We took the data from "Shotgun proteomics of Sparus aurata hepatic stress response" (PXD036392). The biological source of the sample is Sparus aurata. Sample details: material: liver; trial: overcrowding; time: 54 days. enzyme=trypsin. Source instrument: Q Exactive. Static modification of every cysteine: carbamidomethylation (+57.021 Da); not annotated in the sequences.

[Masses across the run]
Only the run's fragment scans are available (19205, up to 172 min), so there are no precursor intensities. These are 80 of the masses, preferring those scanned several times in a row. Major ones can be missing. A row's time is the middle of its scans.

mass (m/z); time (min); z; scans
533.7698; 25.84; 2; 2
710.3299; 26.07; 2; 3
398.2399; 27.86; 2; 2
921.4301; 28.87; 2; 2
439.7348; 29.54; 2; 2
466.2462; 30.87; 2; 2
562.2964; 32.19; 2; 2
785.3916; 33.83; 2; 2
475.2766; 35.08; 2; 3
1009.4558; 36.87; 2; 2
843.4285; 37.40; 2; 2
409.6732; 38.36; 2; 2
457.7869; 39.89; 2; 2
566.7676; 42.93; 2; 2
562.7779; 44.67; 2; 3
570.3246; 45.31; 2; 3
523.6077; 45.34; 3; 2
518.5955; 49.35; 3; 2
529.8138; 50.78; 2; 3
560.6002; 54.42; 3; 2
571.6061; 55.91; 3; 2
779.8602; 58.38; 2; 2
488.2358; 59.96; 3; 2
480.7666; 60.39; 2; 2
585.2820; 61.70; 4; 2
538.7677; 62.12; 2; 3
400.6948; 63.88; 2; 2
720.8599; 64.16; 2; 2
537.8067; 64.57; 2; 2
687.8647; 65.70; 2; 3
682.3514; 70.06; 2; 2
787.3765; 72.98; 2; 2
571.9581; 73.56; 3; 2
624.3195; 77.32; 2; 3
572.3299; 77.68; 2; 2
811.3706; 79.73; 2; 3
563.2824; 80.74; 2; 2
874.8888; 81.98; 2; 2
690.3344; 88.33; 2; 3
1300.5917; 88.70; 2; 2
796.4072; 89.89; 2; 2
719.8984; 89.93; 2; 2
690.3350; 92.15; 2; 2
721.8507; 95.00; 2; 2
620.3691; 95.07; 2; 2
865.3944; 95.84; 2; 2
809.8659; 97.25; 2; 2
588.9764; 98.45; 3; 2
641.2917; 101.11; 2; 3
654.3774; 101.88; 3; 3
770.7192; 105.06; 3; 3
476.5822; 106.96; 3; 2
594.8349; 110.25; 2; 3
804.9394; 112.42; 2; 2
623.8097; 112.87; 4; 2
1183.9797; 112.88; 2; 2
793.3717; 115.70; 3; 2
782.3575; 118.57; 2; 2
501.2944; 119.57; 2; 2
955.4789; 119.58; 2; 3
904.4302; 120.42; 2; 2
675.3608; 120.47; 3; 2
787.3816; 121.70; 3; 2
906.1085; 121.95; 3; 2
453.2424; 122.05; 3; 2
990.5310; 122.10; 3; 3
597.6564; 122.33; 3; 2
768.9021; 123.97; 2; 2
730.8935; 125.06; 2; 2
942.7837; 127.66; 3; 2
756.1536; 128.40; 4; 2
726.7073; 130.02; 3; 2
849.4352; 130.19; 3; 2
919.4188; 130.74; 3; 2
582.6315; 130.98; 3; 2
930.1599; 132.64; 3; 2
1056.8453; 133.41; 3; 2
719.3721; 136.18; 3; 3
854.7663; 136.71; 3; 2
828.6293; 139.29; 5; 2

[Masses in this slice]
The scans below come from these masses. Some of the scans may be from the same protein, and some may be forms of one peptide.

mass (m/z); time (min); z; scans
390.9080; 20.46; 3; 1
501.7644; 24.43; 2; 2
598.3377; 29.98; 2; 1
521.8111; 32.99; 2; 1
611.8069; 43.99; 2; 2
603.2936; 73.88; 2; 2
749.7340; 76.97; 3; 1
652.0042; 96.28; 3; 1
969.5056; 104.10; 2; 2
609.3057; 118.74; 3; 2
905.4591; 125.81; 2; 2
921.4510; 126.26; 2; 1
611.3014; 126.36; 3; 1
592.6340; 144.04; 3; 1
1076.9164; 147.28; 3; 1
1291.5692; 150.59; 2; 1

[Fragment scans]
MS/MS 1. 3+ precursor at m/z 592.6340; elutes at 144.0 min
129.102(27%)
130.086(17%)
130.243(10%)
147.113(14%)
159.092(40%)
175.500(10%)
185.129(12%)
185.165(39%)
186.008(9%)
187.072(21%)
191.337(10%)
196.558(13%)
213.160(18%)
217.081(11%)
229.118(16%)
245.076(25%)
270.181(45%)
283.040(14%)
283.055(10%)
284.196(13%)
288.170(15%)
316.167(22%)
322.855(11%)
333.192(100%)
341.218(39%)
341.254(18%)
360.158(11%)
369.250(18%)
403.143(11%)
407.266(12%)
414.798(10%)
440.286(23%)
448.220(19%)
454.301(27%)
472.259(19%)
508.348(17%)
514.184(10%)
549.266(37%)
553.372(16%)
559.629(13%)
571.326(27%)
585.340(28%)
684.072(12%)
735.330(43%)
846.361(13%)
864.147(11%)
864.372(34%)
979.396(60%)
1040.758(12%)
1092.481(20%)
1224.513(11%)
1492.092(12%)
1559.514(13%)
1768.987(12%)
Putative peptide: VLGVLAMIDEGETDWK (very high, 99%)
Fragment annotation: {"y2+": 333.192, "y8+": 979.396, "b3+": 270.181, "y6+": 735.330, "immonium W": 159.092, "a2+": 185.165, "int(GVLA)": 341.218, "y4+": 549.266, "y7+": 864.372, "y1-H2O+": 129.102, "int(DE)": 245.076, "y2-NH3+": 316.167, "int(EG)": 187.072, "y9+": 1092.481, "y3+": 448.220, "b4+": 369.250, "a4+": 341.254, "b2+": 213.160, "y1-NH3+": 130.086, "b6+": 553.372, "int(ID)": 229.118, "y1+": 147.113, "y7-H2O+": 846.361, "int(VLA)": 284.196, "int(LA)": 185.129, "int(GETD)": 403.143, "int(TD)": 217.081, "int(MID)": 360.158}

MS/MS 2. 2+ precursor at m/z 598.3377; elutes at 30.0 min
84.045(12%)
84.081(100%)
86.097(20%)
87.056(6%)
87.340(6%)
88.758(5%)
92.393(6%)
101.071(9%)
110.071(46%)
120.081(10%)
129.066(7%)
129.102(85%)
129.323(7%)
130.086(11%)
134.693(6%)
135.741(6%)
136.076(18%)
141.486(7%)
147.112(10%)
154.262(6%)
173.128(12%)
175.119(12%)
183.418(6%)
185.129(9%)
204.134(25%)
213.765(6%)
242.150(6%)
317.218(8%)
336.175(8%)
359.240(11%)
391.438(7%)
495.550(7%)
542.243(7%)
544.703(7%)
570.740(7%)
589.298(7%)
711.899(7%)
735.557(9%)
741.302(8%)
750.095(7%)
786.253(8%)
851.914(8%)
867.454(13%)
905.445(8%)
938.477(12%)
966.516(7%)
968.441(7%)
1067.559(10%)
Putative peptide: KTVTNSFTIGK (very high, 99%)
Fragment annotation: {"immonium K-NH3": 84.081, "y1-H2O+": 129.102, "y2+": 204.134, "immonium L/I": 86.097, "y8+": 867.454, "y1-NH3+": 130.086, "y1+": 147.112, "y10+": 1067.559, "immonium F": 120.081, "y3+": 317.218, "y9+": 966.516, "immonium N": 87.056}

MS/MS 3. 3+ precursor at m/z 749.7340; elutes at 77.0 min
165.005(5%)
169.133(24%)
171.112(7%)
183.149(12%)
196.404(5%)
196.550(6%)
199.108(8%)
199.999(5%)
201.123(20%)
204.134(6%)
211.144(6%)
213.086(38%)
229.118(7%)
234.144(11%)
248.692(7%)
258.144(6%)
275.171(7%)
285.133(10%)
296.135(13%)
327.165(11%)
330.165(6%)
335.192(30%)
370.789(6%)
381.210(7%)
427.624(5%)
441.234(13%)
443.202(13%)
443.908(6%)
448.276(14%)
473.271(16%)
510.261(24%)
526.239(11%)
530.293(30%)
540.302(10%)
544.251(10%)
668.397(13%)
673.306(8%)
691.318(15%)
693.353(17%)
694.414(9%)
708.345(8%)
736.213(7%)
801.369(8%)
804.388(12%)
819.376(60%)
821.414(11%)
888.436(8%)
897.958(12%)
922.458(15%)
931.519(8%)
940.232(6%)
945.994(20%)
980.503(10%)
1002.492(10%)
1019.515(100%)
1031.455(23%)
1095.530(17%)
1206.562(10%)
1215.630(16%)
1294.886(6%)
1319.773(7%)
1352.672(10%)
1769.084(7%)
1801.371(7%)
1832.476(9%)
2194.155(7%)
Putative peptide: DIKPITEVKQN[+0.9840]GNDFVITSK (high, 85%)
Fragment annotation: {"y3+": 335.192, "y17++": 945.994, "a2+": 201.123, "y10+": 1095.530, "y4+": 448.276, "b6+": 668.397, "y2+": 234.144, "y9+": 980.503, "y11-NH3+": 1206.562, "y6+": 694.414, "b2+": 229.118, "b5-H2O++": 275.171}

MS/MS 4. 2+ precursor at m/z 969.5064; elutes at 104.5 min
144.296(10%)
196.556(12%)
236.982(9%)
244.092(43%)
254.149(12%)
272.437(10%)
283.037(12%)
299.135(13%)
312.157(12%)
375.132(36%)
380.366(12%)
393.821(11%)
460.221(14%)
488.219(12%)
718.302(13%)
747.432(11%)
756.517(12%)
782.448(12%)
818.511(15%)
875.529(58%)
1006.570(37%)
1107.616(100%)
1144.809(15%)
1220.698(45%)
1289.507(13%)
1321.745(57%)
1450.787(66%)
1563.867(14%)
Putative peptide: GGEMIETLTMGSTTLIRK (very high, 99%)
Fragment annotation: {"y10+": 1107.616, "y13+": 1450.787, "y8+": 875.529, "y12+": 1321.745, "y11+": 1220.698, "b3+": 244.092, "y9+": 1006.570, "b4+": 375.132, "y7+": 818.511, "y14+": 1563.867, "a5+": 460.221, "b7+": 718.302, "b5+": 488.219}

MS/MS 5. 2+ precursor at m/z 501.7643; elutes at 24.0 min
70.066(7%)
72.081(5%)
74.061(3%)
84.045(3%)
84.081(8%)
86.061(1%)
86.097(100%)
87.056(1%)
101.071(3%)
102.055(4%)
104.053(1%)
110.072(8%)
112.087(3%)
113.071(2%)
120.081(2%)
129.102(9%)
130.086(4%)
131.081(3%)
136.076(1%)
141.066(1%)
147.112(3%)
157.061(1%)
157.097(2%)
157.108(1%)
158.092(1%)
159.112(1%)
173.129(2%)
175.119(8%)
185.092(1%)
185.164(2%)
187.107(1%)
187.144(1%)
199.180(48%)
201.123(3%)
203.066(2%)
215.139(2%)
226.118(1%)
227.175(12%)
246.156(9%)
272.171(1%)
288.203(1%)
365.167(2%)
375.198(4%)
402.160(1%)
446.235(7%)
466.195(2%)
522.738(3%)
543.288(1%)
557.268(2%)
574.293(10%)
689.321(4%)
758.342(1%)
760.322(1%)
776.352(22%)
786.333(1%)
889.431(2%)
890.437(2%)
Putative peptide: LLSDQAEAR (very high, 99%)
Fragment annotation: {"immonium L/I": 86.097, "a2+": 199.180, "y7+": 776.352, "b2+": 227.175, "y5+": 574.293, "y2+": 246.156, "y1+": 175.119, "y4+": 446.235, "y6+": 689.321, "y3+": 375.198, "immonium E": 102.055, "int(LS)": 201.123, "immonium Q": 101.071, "immonium E-H2O": 84.045, "immonium R-NH3": 112.087, "y5-NH3+": 557.268, "int(LS-CO)": 173.129, "y8+ isotope": 890.437, "int(SD)": 203.066, "y8+": 889.431, "y1-NH3+": 158.092, "y7-H2O+": 758.342, "int(SDQA)": 402.160, "y1-H2O+": 157.108}

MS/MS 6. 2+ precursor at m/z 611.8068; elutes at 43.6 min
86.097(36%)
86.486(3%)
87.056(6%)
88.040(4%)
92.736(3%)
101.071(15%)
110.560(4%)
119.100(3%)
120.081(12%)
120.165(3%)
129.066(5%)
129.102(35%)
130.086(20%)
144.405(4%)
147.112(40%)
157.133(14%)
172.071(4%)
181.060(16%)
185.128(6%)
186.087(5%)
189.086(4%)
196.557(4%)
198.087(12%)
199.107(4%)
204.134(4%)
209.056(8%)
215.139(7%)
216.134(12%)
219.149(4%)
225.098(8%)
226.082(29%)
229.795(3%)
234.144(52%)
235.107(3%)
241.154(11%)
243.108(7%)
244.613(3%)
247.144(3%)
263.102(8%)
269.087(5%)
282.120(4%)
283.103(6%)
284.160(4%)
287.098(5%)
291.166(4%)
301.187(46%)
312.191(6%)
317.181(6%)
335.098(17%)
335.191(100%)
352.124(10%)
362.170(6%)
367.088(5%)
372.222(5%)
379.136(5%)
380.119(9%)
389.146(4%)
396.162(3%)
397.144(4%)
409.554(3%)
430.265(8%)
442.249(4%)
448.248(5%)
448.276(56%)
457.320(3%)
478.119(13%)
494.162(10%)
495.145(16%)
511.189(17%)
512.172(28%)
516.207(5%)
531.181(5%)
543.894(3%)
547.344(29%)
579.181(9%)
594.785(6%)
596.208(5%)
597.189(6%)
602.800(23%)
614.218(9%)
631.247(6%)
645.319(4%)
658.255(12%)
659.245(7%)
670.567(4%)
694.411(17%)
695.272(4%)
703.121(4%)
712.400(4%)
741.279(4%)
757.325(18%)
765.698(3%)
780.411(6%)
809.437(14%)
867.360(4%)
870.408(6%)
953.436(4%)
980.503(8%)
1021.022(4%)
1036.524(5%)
Compared with scan 3, the neutral mass is about 1024.58 Da lighter. The peaks in common include that scan's y2+, y3+, y4+, y6+ and y9+.
Putative peptide: QNGNDFVITSK (very high, 99%)
Fragment annotation: {"y3+": 335.191, "y4+": 448.276, "y2+": 234.144, "y1+": 147.112, "immonium L/I": 86.097, "y1-H2O+": 129.102, "b2-NH3+": 226.082, "y5+": 547.344, "b5-NH3+": 512.172, "precursor-H2O++": 602.800, "y1-NH3+": 130.086, "b7-H2O+": 757.325, "b5-H2O+": 511.189, "y6+": 694.411, "a1+": 101.071, "y7+": 809.437, "b6-H2O+": 658.255, "immonium F": 120.081, "y2-H2O+": 216.134, "y9+": 980.503, "b2-H2O+": 225.098, "y4-H2O+": 430.265, "int(DF)": 263.102, "int(IT)": 215.139, "b2+": 243.108, "b6-NH3+": 659.245, "int(DFV)": 362.170, "b8-H2O+": 870.408, "b3-NH3+": 283.103, "y3-H2O+": 317.181, "immonium N": 87.056, "int(GND)": 287.098, "immonium D": 88.040, "int(FV-CO)": 219.149, "int(NG)": 172.071, "int(TS)": 189.086, "b3-H2O+": 282.120, "b4-NH3+": 397.144, "int(FV)": 247.144, "int(DF-CO)": 235.107, "b4-H2O+": 396.162}

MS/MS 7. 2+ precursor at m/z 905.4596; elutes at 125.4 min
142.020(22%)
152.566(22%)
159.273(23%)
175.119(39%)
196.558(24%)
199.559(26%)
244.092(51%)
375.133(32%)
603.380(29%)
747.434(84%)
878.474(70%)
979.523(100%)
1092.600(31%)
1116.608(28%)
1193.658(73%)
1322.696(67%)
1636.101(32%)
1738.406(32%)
Compared with scan 4, the neutral mass is about 128.09 Da lighter. The peaks in common include that scan's b3+ and b4+. Shifted by that mass: that scan's y8+ to 747.434 (y7+ here), y9+ to 878.474 (y8+ here), y10+ to 979.523 (y9+ here), y11+ to 1092.600 (y10+ here), y12+ to 1193.658 (y11+ here).
Putative peptide: GGEMIETLTMGSTTLIR (very high, 99%)
Fragment annotation: {"y9+": 979.523, "y7+": 747.434, "y11+": 1193.658, "y8+": 878.474, "y12+": 1322.696, "b3+": 244.092, "y1+": 175.119, "b4+": 375.133, "y10+": 1092.600, "y5+": 603.380}

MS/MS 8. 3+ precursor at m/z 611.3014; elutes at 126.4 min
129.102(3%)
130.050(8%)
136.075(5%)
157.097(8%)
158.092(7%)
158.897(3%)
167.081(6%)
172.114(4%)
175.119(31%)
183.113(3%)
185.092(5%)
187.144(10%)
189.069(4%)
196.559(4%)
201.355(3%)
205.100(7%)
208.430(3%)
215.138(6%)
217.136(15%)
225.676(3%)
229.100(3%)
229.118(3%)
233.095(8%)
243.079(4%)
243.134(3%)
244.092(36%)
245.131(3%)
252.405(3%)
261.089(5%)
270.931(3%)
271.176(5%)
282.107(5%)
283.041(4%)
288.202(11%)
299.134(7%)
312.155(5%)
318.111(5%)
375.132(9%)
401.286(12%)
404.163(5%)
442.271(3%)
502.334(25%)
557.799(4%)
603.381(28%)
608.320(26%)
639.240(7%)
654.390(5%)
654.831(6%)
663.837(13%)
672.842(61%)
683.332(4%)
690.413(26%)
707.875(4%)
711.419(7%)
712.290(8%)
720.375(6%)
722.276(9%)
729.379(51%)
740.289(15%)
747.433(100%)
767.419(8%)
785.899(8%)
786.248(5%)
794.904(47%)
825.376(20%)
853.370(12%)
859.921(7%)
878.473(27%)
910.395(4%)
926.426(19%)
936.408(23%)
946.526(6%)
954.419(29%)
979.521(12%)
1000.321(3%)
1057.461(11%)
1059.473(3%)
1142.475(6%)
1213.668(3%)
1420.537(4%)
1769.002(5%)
Relative to scan 7, the neutral mass is about 21.98 Da heavier. The peaks in common include scan 7's b3+, b4+, y1+, y5+, y7+, y8+ and y9+.
Putative peptide: GGEMIETLTMGSTTLIR with a sodium ion in place of a proton (+21.982 Da) (unlocalised) (high, 90%)
Fragment annotation: {"y7+": 747.433, "y12++": 672.842, "y13++": 729.379, "y14++": 794.904, "b3+": 244.092, "y1+": 175.119, "b9+": 954.419, "y5+": 603.381, "y8+": 878.473, "y6+": 690.413, "y4+": 502.334, "b9-H2O+": 936.408, "a8+": 825.376, "a9+": 926.426, "b7+": 740.289, "int(MI-CO)": 217.136, "y12-H2O++": 663.837, "y3+": 401.286, "y9+": 979.521, "b8+": 853.370, "y2+": 288.202, "int(TL-CO)": 187.144, "b4+": 375.132, "b7-H2O+": 722.276, "int(TM)": 233.095, "y14-H2O++": 785.899, "a7+": 712.290, "int(TM-CO)": 205.100, "y1-NH3+": 158.092, "b6+": 639.240, "int(TL)": 215.138, "y13-H2O++": 720.375, "b11+": 1142.475, "int(EM)": 261.089, "y2-NH3+": 271.176, "int(GEM)": 318.111, "int(EM-H2O)": 243.079, "int(MG)": 189.069, "int(MI)": 245.131}

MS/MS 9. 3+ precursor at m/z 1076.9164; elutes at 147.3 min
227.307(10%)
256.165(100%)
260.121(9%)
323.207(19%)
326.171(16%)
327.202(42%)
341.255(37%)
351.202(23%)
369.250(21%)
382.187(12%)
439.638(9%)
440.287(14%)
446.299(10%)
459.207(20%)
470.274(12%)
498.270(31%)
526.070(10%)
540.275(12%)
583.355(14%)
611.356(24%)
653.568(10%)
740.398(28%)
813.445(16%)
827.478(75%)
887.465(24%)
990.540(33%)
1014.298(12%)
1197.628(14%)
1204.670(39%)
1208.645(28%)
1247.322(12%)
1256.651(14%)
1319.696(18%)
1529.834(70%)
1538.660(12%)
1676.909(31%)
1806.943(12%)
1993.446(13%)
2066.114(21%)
Putative peptide: ALAIAQSGTPGPVFIEFPIDTLYPFHLVSK (high, 90%)
Fragment annotation: {"b3+": 256.165, "y7+": 827.478, "y13+": 1529.834, "y10+": 1204.670, "a4+": 341.255, "y8+": 990.540, "int(PGPVF)": 498.270, "y14+": 1676.909, "y21++": 1208.645, "int(PGPVFI)": 611.356, "int(PGPV)": 351.202, "b4+": 369.250, "y17+": 2066.114, "y11+": 1319.696, "int(PID)": 326.171, "b9+": 813.445, "y5+": 583.355, "b5+": 440.287, "int(PFH)": 382.187, "y4+": 446.299}

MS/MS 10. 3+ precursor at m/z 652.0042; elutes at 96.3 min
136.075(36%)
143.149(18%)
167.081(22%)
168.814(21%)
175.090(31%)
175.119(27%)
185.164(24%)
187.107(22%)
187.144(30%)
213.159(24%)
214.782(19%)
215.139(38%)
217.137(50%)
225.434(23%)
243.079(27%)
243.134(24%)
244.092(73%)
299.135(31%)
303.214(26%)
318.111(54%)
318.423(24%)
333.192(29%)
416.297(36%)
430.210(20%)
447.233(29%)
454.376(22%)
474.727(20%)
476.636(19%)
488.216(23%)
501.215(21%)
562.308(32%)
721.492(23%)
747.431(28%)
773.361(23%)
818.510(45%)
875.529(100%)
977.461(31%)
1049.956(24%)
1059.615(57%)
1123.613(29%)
Compared with scan 4, the neutral mass is about 15.99 Da heavier. The peaks in common include scan 4's b3+, b5+, y7+ and y8+. Shifted by that mass: that scan's y10+ to 1123.613.
Putative peptide: GGEMIETLTM[+15.9949]GSTTLIRK (high, 90%)
Fragment annotation: {"y8+": 875.529, "b3+": 244.092, "y10-CH4SO+": 1059.615, "int(GEM)": 318.111, "y7+": 818.510, "y3+": 416.297, "y10++": 562.308, "y10+": 1123.613, "y2+": 303.214, "b5+": 488.216}

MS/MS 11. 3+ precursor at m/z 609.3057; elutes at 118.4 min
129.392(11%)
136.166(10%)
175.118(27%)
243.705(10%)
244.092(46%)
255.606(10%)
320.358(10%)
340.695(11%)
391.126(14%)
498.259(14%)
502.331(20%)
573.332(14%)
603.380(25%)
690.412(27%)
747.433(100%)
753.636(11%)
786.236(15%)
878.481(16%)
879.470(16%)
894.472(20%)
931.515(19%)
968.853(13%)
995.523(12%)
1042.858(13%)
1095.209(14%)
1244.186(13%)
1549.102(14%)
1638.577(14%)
Relative to scan 7, the neutral mass is about 15.99 Da heavier. Shared peaks include that scan's b3+, y1+, y5+ and y7+. Shifted by that mass: scan 7's y8+ to 894.472, y9+ to 995.523.
Putative peptide: GGEMIETLTM[+15.9949]GSTTLIR (moderate, 80%); or GGEM[+15.9949]IETLTMGSTTLIR (very low, 20%)
Fragment annotation for the first candidate: {"y7+": 747.433, "b3+": 244.092, "y6+": 690.412, "y1+": 175.118, "y5+": 603.380, "y4+": 502.331, "y8+": 894.472, "y9-CH4SO+": 931.515, "y9++": 498.259, "y9+": 995.523}

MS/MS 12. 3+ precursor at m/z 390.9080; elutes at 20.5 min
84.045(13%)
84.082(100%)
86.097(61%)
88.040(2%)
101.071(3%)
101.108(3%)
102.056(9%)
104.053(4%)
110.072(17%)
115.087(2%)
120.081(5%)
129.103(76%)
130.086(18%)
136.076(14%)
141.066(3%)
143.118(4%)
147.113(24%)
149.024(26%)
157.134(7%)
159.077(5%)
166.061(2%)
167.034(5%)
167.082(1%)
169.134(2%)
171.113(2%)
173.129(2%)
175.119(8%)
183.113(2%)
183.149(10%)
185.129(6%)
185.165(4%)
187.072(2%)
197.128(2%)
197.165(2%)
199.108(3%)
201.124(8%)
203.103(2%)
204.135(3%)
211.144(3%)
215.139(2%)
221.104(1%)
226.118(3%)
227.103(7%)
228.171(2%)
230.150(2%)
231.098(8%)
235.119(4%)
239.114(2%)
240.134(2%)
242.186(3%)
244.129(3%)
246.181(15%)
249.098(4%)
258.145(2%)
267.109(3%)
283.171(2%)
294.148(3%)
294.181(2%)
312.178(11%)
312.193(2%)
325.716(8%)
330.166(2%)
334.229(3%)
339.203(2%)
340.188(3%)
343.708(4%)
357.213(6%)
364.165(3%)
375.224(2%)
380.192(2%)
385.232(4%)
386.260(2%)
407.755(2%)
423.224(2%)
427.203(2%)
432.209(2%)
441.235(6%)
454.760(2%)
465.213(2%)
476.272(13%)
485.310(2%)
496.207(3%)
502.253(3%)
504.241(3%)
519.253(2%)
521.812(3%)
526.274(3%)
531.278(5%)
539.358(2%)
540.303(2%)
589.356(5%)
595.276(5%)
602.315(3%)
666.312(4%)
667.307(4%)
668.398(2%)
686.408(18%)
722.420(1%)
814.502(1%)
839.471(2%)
Putative peptide: KDIKPITEVK (very high, 99%)
Fragment annotation: {"immonium K-NH3": 84.082, "y1-H2O+": 129.103, "immonium L/I": 86.097, "y1+": 147.113, "y6+": 686.408, "y1-NH3+": 130.086, "y2+": 246.181, "y4+": 476.272, "immonium E-H2O": 84.045, "immonium E": 102.056, "b2-NH3+": 227.103, "b3+": 357.213, "int(PITE)": 441.235, "y5+": 589.356, "y6++": 343.708, "precursor-NH3+++": 385.232, "b2-H2O+": 226.118, "y9++": 521.812, "b2+": 244.129, "b3-NH3+": 340.188, "a1+": 101.108, "int(PIT-H2O)": 294.181, "b5-NH3++": 283.171, "y7++": 407.755, "b4+": 485.310, "y3+": 375.224, "y2-H2O+": 228.171, "y6-H2O+": 668.398, "int(PIT)": 312.193, "int(TEV)": 330.166, "b3-H2O+": 339.203, "int(PITEV)": 540.303, "b8-NH3++": 454.760, "immonium D": 88.040, "y7+": 814.502}

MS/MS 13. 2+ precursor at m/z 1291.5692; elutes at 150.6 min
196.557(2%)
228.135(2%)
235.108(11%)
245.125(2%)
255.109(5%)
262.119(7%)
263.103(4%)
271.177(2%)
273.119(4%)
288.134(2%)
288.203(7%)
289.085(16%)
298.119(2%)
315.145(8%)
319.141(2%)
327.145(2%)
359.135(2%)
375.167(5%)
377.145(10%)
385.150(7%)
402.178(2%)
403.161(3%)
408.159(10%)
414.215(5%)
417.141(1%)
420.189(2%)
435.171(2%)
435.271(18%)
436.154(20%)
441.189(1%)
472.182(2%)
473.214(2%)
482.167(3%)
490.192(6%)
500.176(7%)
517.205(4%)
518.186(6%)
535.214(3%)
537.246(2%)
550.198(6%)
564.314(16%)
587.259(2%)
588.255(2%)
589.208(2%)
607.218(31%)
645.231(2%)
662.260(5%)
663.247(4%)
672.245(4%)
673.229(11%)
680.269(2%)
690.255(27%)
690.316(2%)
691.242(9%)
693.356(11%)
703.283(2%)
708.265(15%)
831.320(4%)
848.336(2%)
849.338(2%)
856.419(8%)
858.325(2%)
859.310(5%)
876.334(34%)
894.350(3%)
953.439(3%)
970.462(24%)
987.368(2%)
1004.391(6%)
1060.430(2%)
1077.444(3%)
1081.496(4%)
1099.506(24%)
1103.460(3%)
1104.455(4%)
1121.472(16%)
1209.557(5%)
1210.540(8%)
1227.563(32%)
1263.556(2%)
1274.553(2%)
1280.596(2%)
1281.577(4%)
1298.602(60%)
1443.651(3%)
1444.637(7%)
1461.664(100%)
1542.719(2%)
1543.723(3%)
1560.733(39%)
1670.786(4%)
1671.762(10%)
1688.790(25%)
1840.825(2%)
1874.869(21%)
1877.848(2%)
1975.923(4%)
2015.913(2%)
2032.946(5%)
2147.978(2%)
Putative peptide: [+42.0106]-MDFNGTWQVYAQENYEEFLR (very high, 99%)
Fragment annotation: {"y11+": 1461.664, "y10+": 1298.602, "y12+": 1560.733, "b7-H2O+": 876.334, "y9+": 1227.563, "b5+": 607.218, "b6-H2O+": 690.255, "y13+": 1688.790, "y8+": 1099.506, "y7+": 970.462, "y14+": 1874.869, "b3+": 436.154, "y3+": 435.271, "b9+": 1121.472, "b2+": 289.085, "y4+": 564.314, "b6+": 708.265, "int(YA)": 235.108, "y5+": 693.356, "int(DFN)": 377.145, "a3+": 408.159, "y13-NH3+": 1671.762, "b6-NH3+": 691.242, "y6+": 856.419, "y9-NH3+": 1210.540, "int(WQ)": 315.145, "y11-NH3+": 1444.637, "y2+": 288.203, "int(FN)": 262.119, "b4+": 550.198, "b8-H2O+": 1004.391, "y9-H2O+": 1209.557, "int(WQV)": 414.215, "y16+": 2032.946, "int(NGT-H2O)": 255.109, "y10-NH3+": 1281.577, "int(DF)": 263.103, "int(NGT)": 273.119, "b9-NH3+": 1104.455, "y13-H2O+": 1670.786, "y15+": 1975.923, "y8-H2O+": 1081.496, "b7+": 894.350, "b9-H2O+": 1103.460, "y7-NH3+": 953.439, "y11-H2O+": 1443.651, "int(QENY)": 535.214, "int(FNGT)": 420.189, "int(FNG)": 319.141, "a6+": 680.269, "int(TW)": 288.134, "int(QV)": 228.135, "y10-H2O+": 1280.596, "b5-H2O+": 589.208, "y12-H2O+": 1542.719, "y16-NH3+": 2015.913, "y2-NH3+": 271.177, "int(GTWQ)": 473.214}

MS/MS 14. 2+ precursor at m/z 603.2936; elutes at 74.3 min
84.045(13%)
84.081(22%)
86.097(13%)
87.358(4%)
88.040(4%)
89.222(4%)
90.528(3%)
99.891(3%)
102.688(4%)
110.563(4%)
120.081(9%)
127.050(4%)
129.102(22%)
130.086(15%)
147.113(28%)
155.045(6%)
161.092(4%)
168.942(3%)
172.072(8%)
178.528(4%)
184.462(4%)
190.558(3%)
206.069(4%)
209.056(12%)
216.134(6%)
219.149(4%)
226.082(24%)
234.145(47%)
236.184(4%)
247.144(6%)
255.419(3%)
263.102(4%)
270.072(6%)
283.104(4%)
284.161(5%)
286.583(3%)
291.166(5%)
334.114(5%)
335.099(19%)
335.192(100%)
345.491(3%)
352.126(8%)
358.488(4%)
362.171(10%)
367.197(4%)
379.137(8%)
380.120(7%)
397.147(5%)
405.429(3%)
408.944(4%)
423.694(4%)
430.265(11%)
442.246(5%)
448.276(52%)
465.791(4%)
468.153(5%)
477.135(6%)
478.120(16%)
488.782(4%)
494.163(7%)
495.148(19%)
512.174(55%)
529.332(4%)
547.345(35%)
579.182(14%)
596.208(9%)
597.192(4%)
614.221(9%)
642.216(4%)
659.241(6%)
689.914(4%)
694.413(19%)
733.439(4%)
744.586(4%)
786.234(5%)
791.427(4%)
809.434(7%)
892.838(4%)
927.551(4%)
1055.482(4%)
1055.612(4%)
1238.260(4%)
Relative to scan 6, this peptide measures about 17.03 Da lighter. Recurring here: scan 6's y1+, y2+, y3+, y4+, y5+, y6+ and y7+. Moved by the same mass: scan 6's b2+ to 226.082.
Putative peptide: [-17.0265]-QNGNDFVITSK (very high, 99%)
Fragment annotation: {"y3+": 335.192, "b5+": 512.174, "y4+": 448.276, "y2+": 234.145, "y5+": 547.345, "y1+": 147.113, "b2+": 226.082, "y1-H2O+": 129.102, "immonium K-NH3": 84.081, "b5-NH3+": 495.148, "y6+": 694.413, "y1-NH3+": 130.086, "a1+": 84.045, "immonium L/I": 86.097, "b2-NH3+": 209.056, "y4-H2O+": 430.265, "int(DFV)": 362.171, "immonium F": 120.081, "int(NG)": 172.072, "b4-H2O+": 379.137, "b4-NH3+": 380.120, "b5-H2O+": 494.163, "y7+": 809.434, "y2-H2O+": 216.134, "int(FV)": 247.144, "b6+": 659.241, "b4+": 397.147, "y7-H2O+": 791.427, "y5-H2O+": 529.332, "b3+": 283.104, "immonium D": 88.040, "b6-NH3+": 642.216, "int(DF)": 263.102, "int(FV-CO)": 219.149}

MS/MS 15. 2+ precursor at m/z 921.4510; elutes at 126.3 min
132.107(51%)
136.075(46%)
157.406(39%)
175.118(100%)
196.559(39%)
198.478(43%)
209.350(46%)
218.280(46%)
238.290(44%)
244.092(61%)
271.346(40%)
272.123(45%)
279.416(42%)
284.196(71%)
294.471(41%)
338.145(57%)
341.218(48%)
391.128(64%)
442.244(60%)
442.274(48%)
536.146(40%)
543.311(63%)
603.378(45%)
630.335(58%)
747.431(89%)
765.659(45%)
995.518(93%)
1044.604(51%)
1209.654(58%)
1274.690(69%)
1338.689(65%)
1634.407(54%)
Compared with scan 7, the neutral mass is about 31.98 Da heavier. The peaks in common include that scan's b3+, y1+, y5+ and y7+.
Putative peptide: GGEM[+15.9949]IETLTM[+15.9949]GSTTLIR (very high, 99%)
Fragment annotation: {"y1+": 175.118, "y9+": 995.518, "y7+": 747.431, "y12-CH4SO+": 1274.690, "y12+": 1338.689, "b4+": 391.128, "b3+": 244.092, "y11+": 1209.654, "y10-CH4SO+": 1044.604, "y5+": 603.378}

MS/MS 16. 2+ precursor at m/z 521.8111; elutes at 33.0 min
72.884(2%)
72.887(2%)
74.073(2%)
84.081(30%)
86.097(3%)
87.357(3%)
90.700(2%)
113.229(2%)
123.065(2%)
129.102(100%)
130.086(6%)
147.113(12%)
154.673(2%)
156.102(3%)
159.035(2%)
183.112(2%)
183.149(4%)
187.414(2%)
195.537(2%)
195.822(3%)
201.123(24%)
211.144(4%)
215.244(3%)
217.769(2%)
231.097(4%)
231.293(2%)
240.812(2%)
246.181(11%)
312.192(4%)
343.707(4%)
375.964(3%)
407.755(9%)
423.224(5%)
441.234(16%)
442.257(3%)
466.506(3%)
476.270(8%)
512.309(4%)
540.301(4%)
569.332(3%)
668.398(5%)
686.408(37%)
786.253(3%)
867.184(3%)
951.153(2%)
Against scan 12, this peptide measures about 128.09 Da lighter. Recurring here: scan 12's y1+, y2+, y4+, y6+, y6++ and y7++.
Putative peptide: DIKPITEVK (very high, 99%)
Fragment annotation: {"y1-H2O+": 129.102, "y6+": 686.408, "immonium K-NH3": 84.081, "a2+": 201.123, "int(PITE)": 441.234, "y1+": 147.113, "y2+": 246.181, "y7++": 407.755, "y4+": 476.270, "y1-NH3+": 130.086, "b6+": 668.398, "int(PIT)": 312.192, "int(PITEV)": 540.301, "y6++": 343.707, "immonium L/I": 86.097}

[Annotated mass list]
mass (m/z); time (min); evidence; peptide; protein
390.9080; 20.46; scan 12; KDIKPITEVK; Fatty acid-binding protein, liver-type (Q4QY75)
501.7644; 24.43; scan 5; LLSDQAEAR; RPL19
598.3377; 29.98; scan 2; KTVTNSFTIGK; Fatty acid-binding protein, liver-type (Q4QY75)
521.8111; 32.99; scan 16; DIKPITEVK; Fatty acid-binding protein, liver-type (Q4QY75)
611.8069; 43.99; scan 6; QNGNDFVITSK; Fatty acid-binding protein, liver-type (Q4QY75)
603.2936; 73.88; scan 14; [-17.0265]-QNGNDFVITSK; Fatty acid-binding protein, liver-type (Q4QY75)
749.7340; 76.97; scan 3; DIKPITEVKQN[+0.9840]GNDFVITSK; Fatty acid-binding protein, liver-type (Q4QY75)
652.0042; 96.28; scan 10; GGEMIETLTM[+15.9949]GSTTLIRK; Fatty acid-binding protein, liver-type (Q4QY75)
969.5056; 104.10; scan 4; GGEMIETLTMGSTTLIRK; Fatty acid-binding protein, liver-type (Q4QY75)
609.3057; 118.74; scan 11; GGEMIETLTM[+15.9949]GSTTLIR (site uncertain); Fatty acid-binding protein, liver-type (Q4QY75)
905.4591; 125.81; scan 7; GGEMIETLTMGSTTLIR; Fatty acid-binding protein, liver-type (Q4QY75)
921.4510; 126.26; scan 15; GGEM[+15.9949]IETLTM[+15.9949]GSTTLIR; Fatty acid-binding protein, liver-type (Q4QY75)
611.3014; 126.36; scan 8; GGEMIETLTMGSTTLIR + a sodium ion in place of a proton (+21.982 Da) (site open); Fatty acid-binding protein, liver-type (Q4QY75)
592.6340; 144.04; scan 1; VLGVLAMIDEGETDWK; PPA1
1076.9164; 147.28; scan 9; ALAIAQSGTPGPVFIEFPIDTLYPFHLVSK; ILVBL
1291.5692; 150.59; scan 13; [+42.0106]-MDFNGTWQVYAQENYEEFLR; Fatty acid-binding protein, liver-type (Q4QY75)

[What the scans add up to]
- Scans 2, 3, 4, 6, 7, 8, 10, 11, 12, 13, 14, 15 and 16: 8 peptides of Fatty acid-binding protein, liver-type (Q4QY75). These scans cover residues 1-20, 33-53, 57-67 and 105-122 of its 126 residues.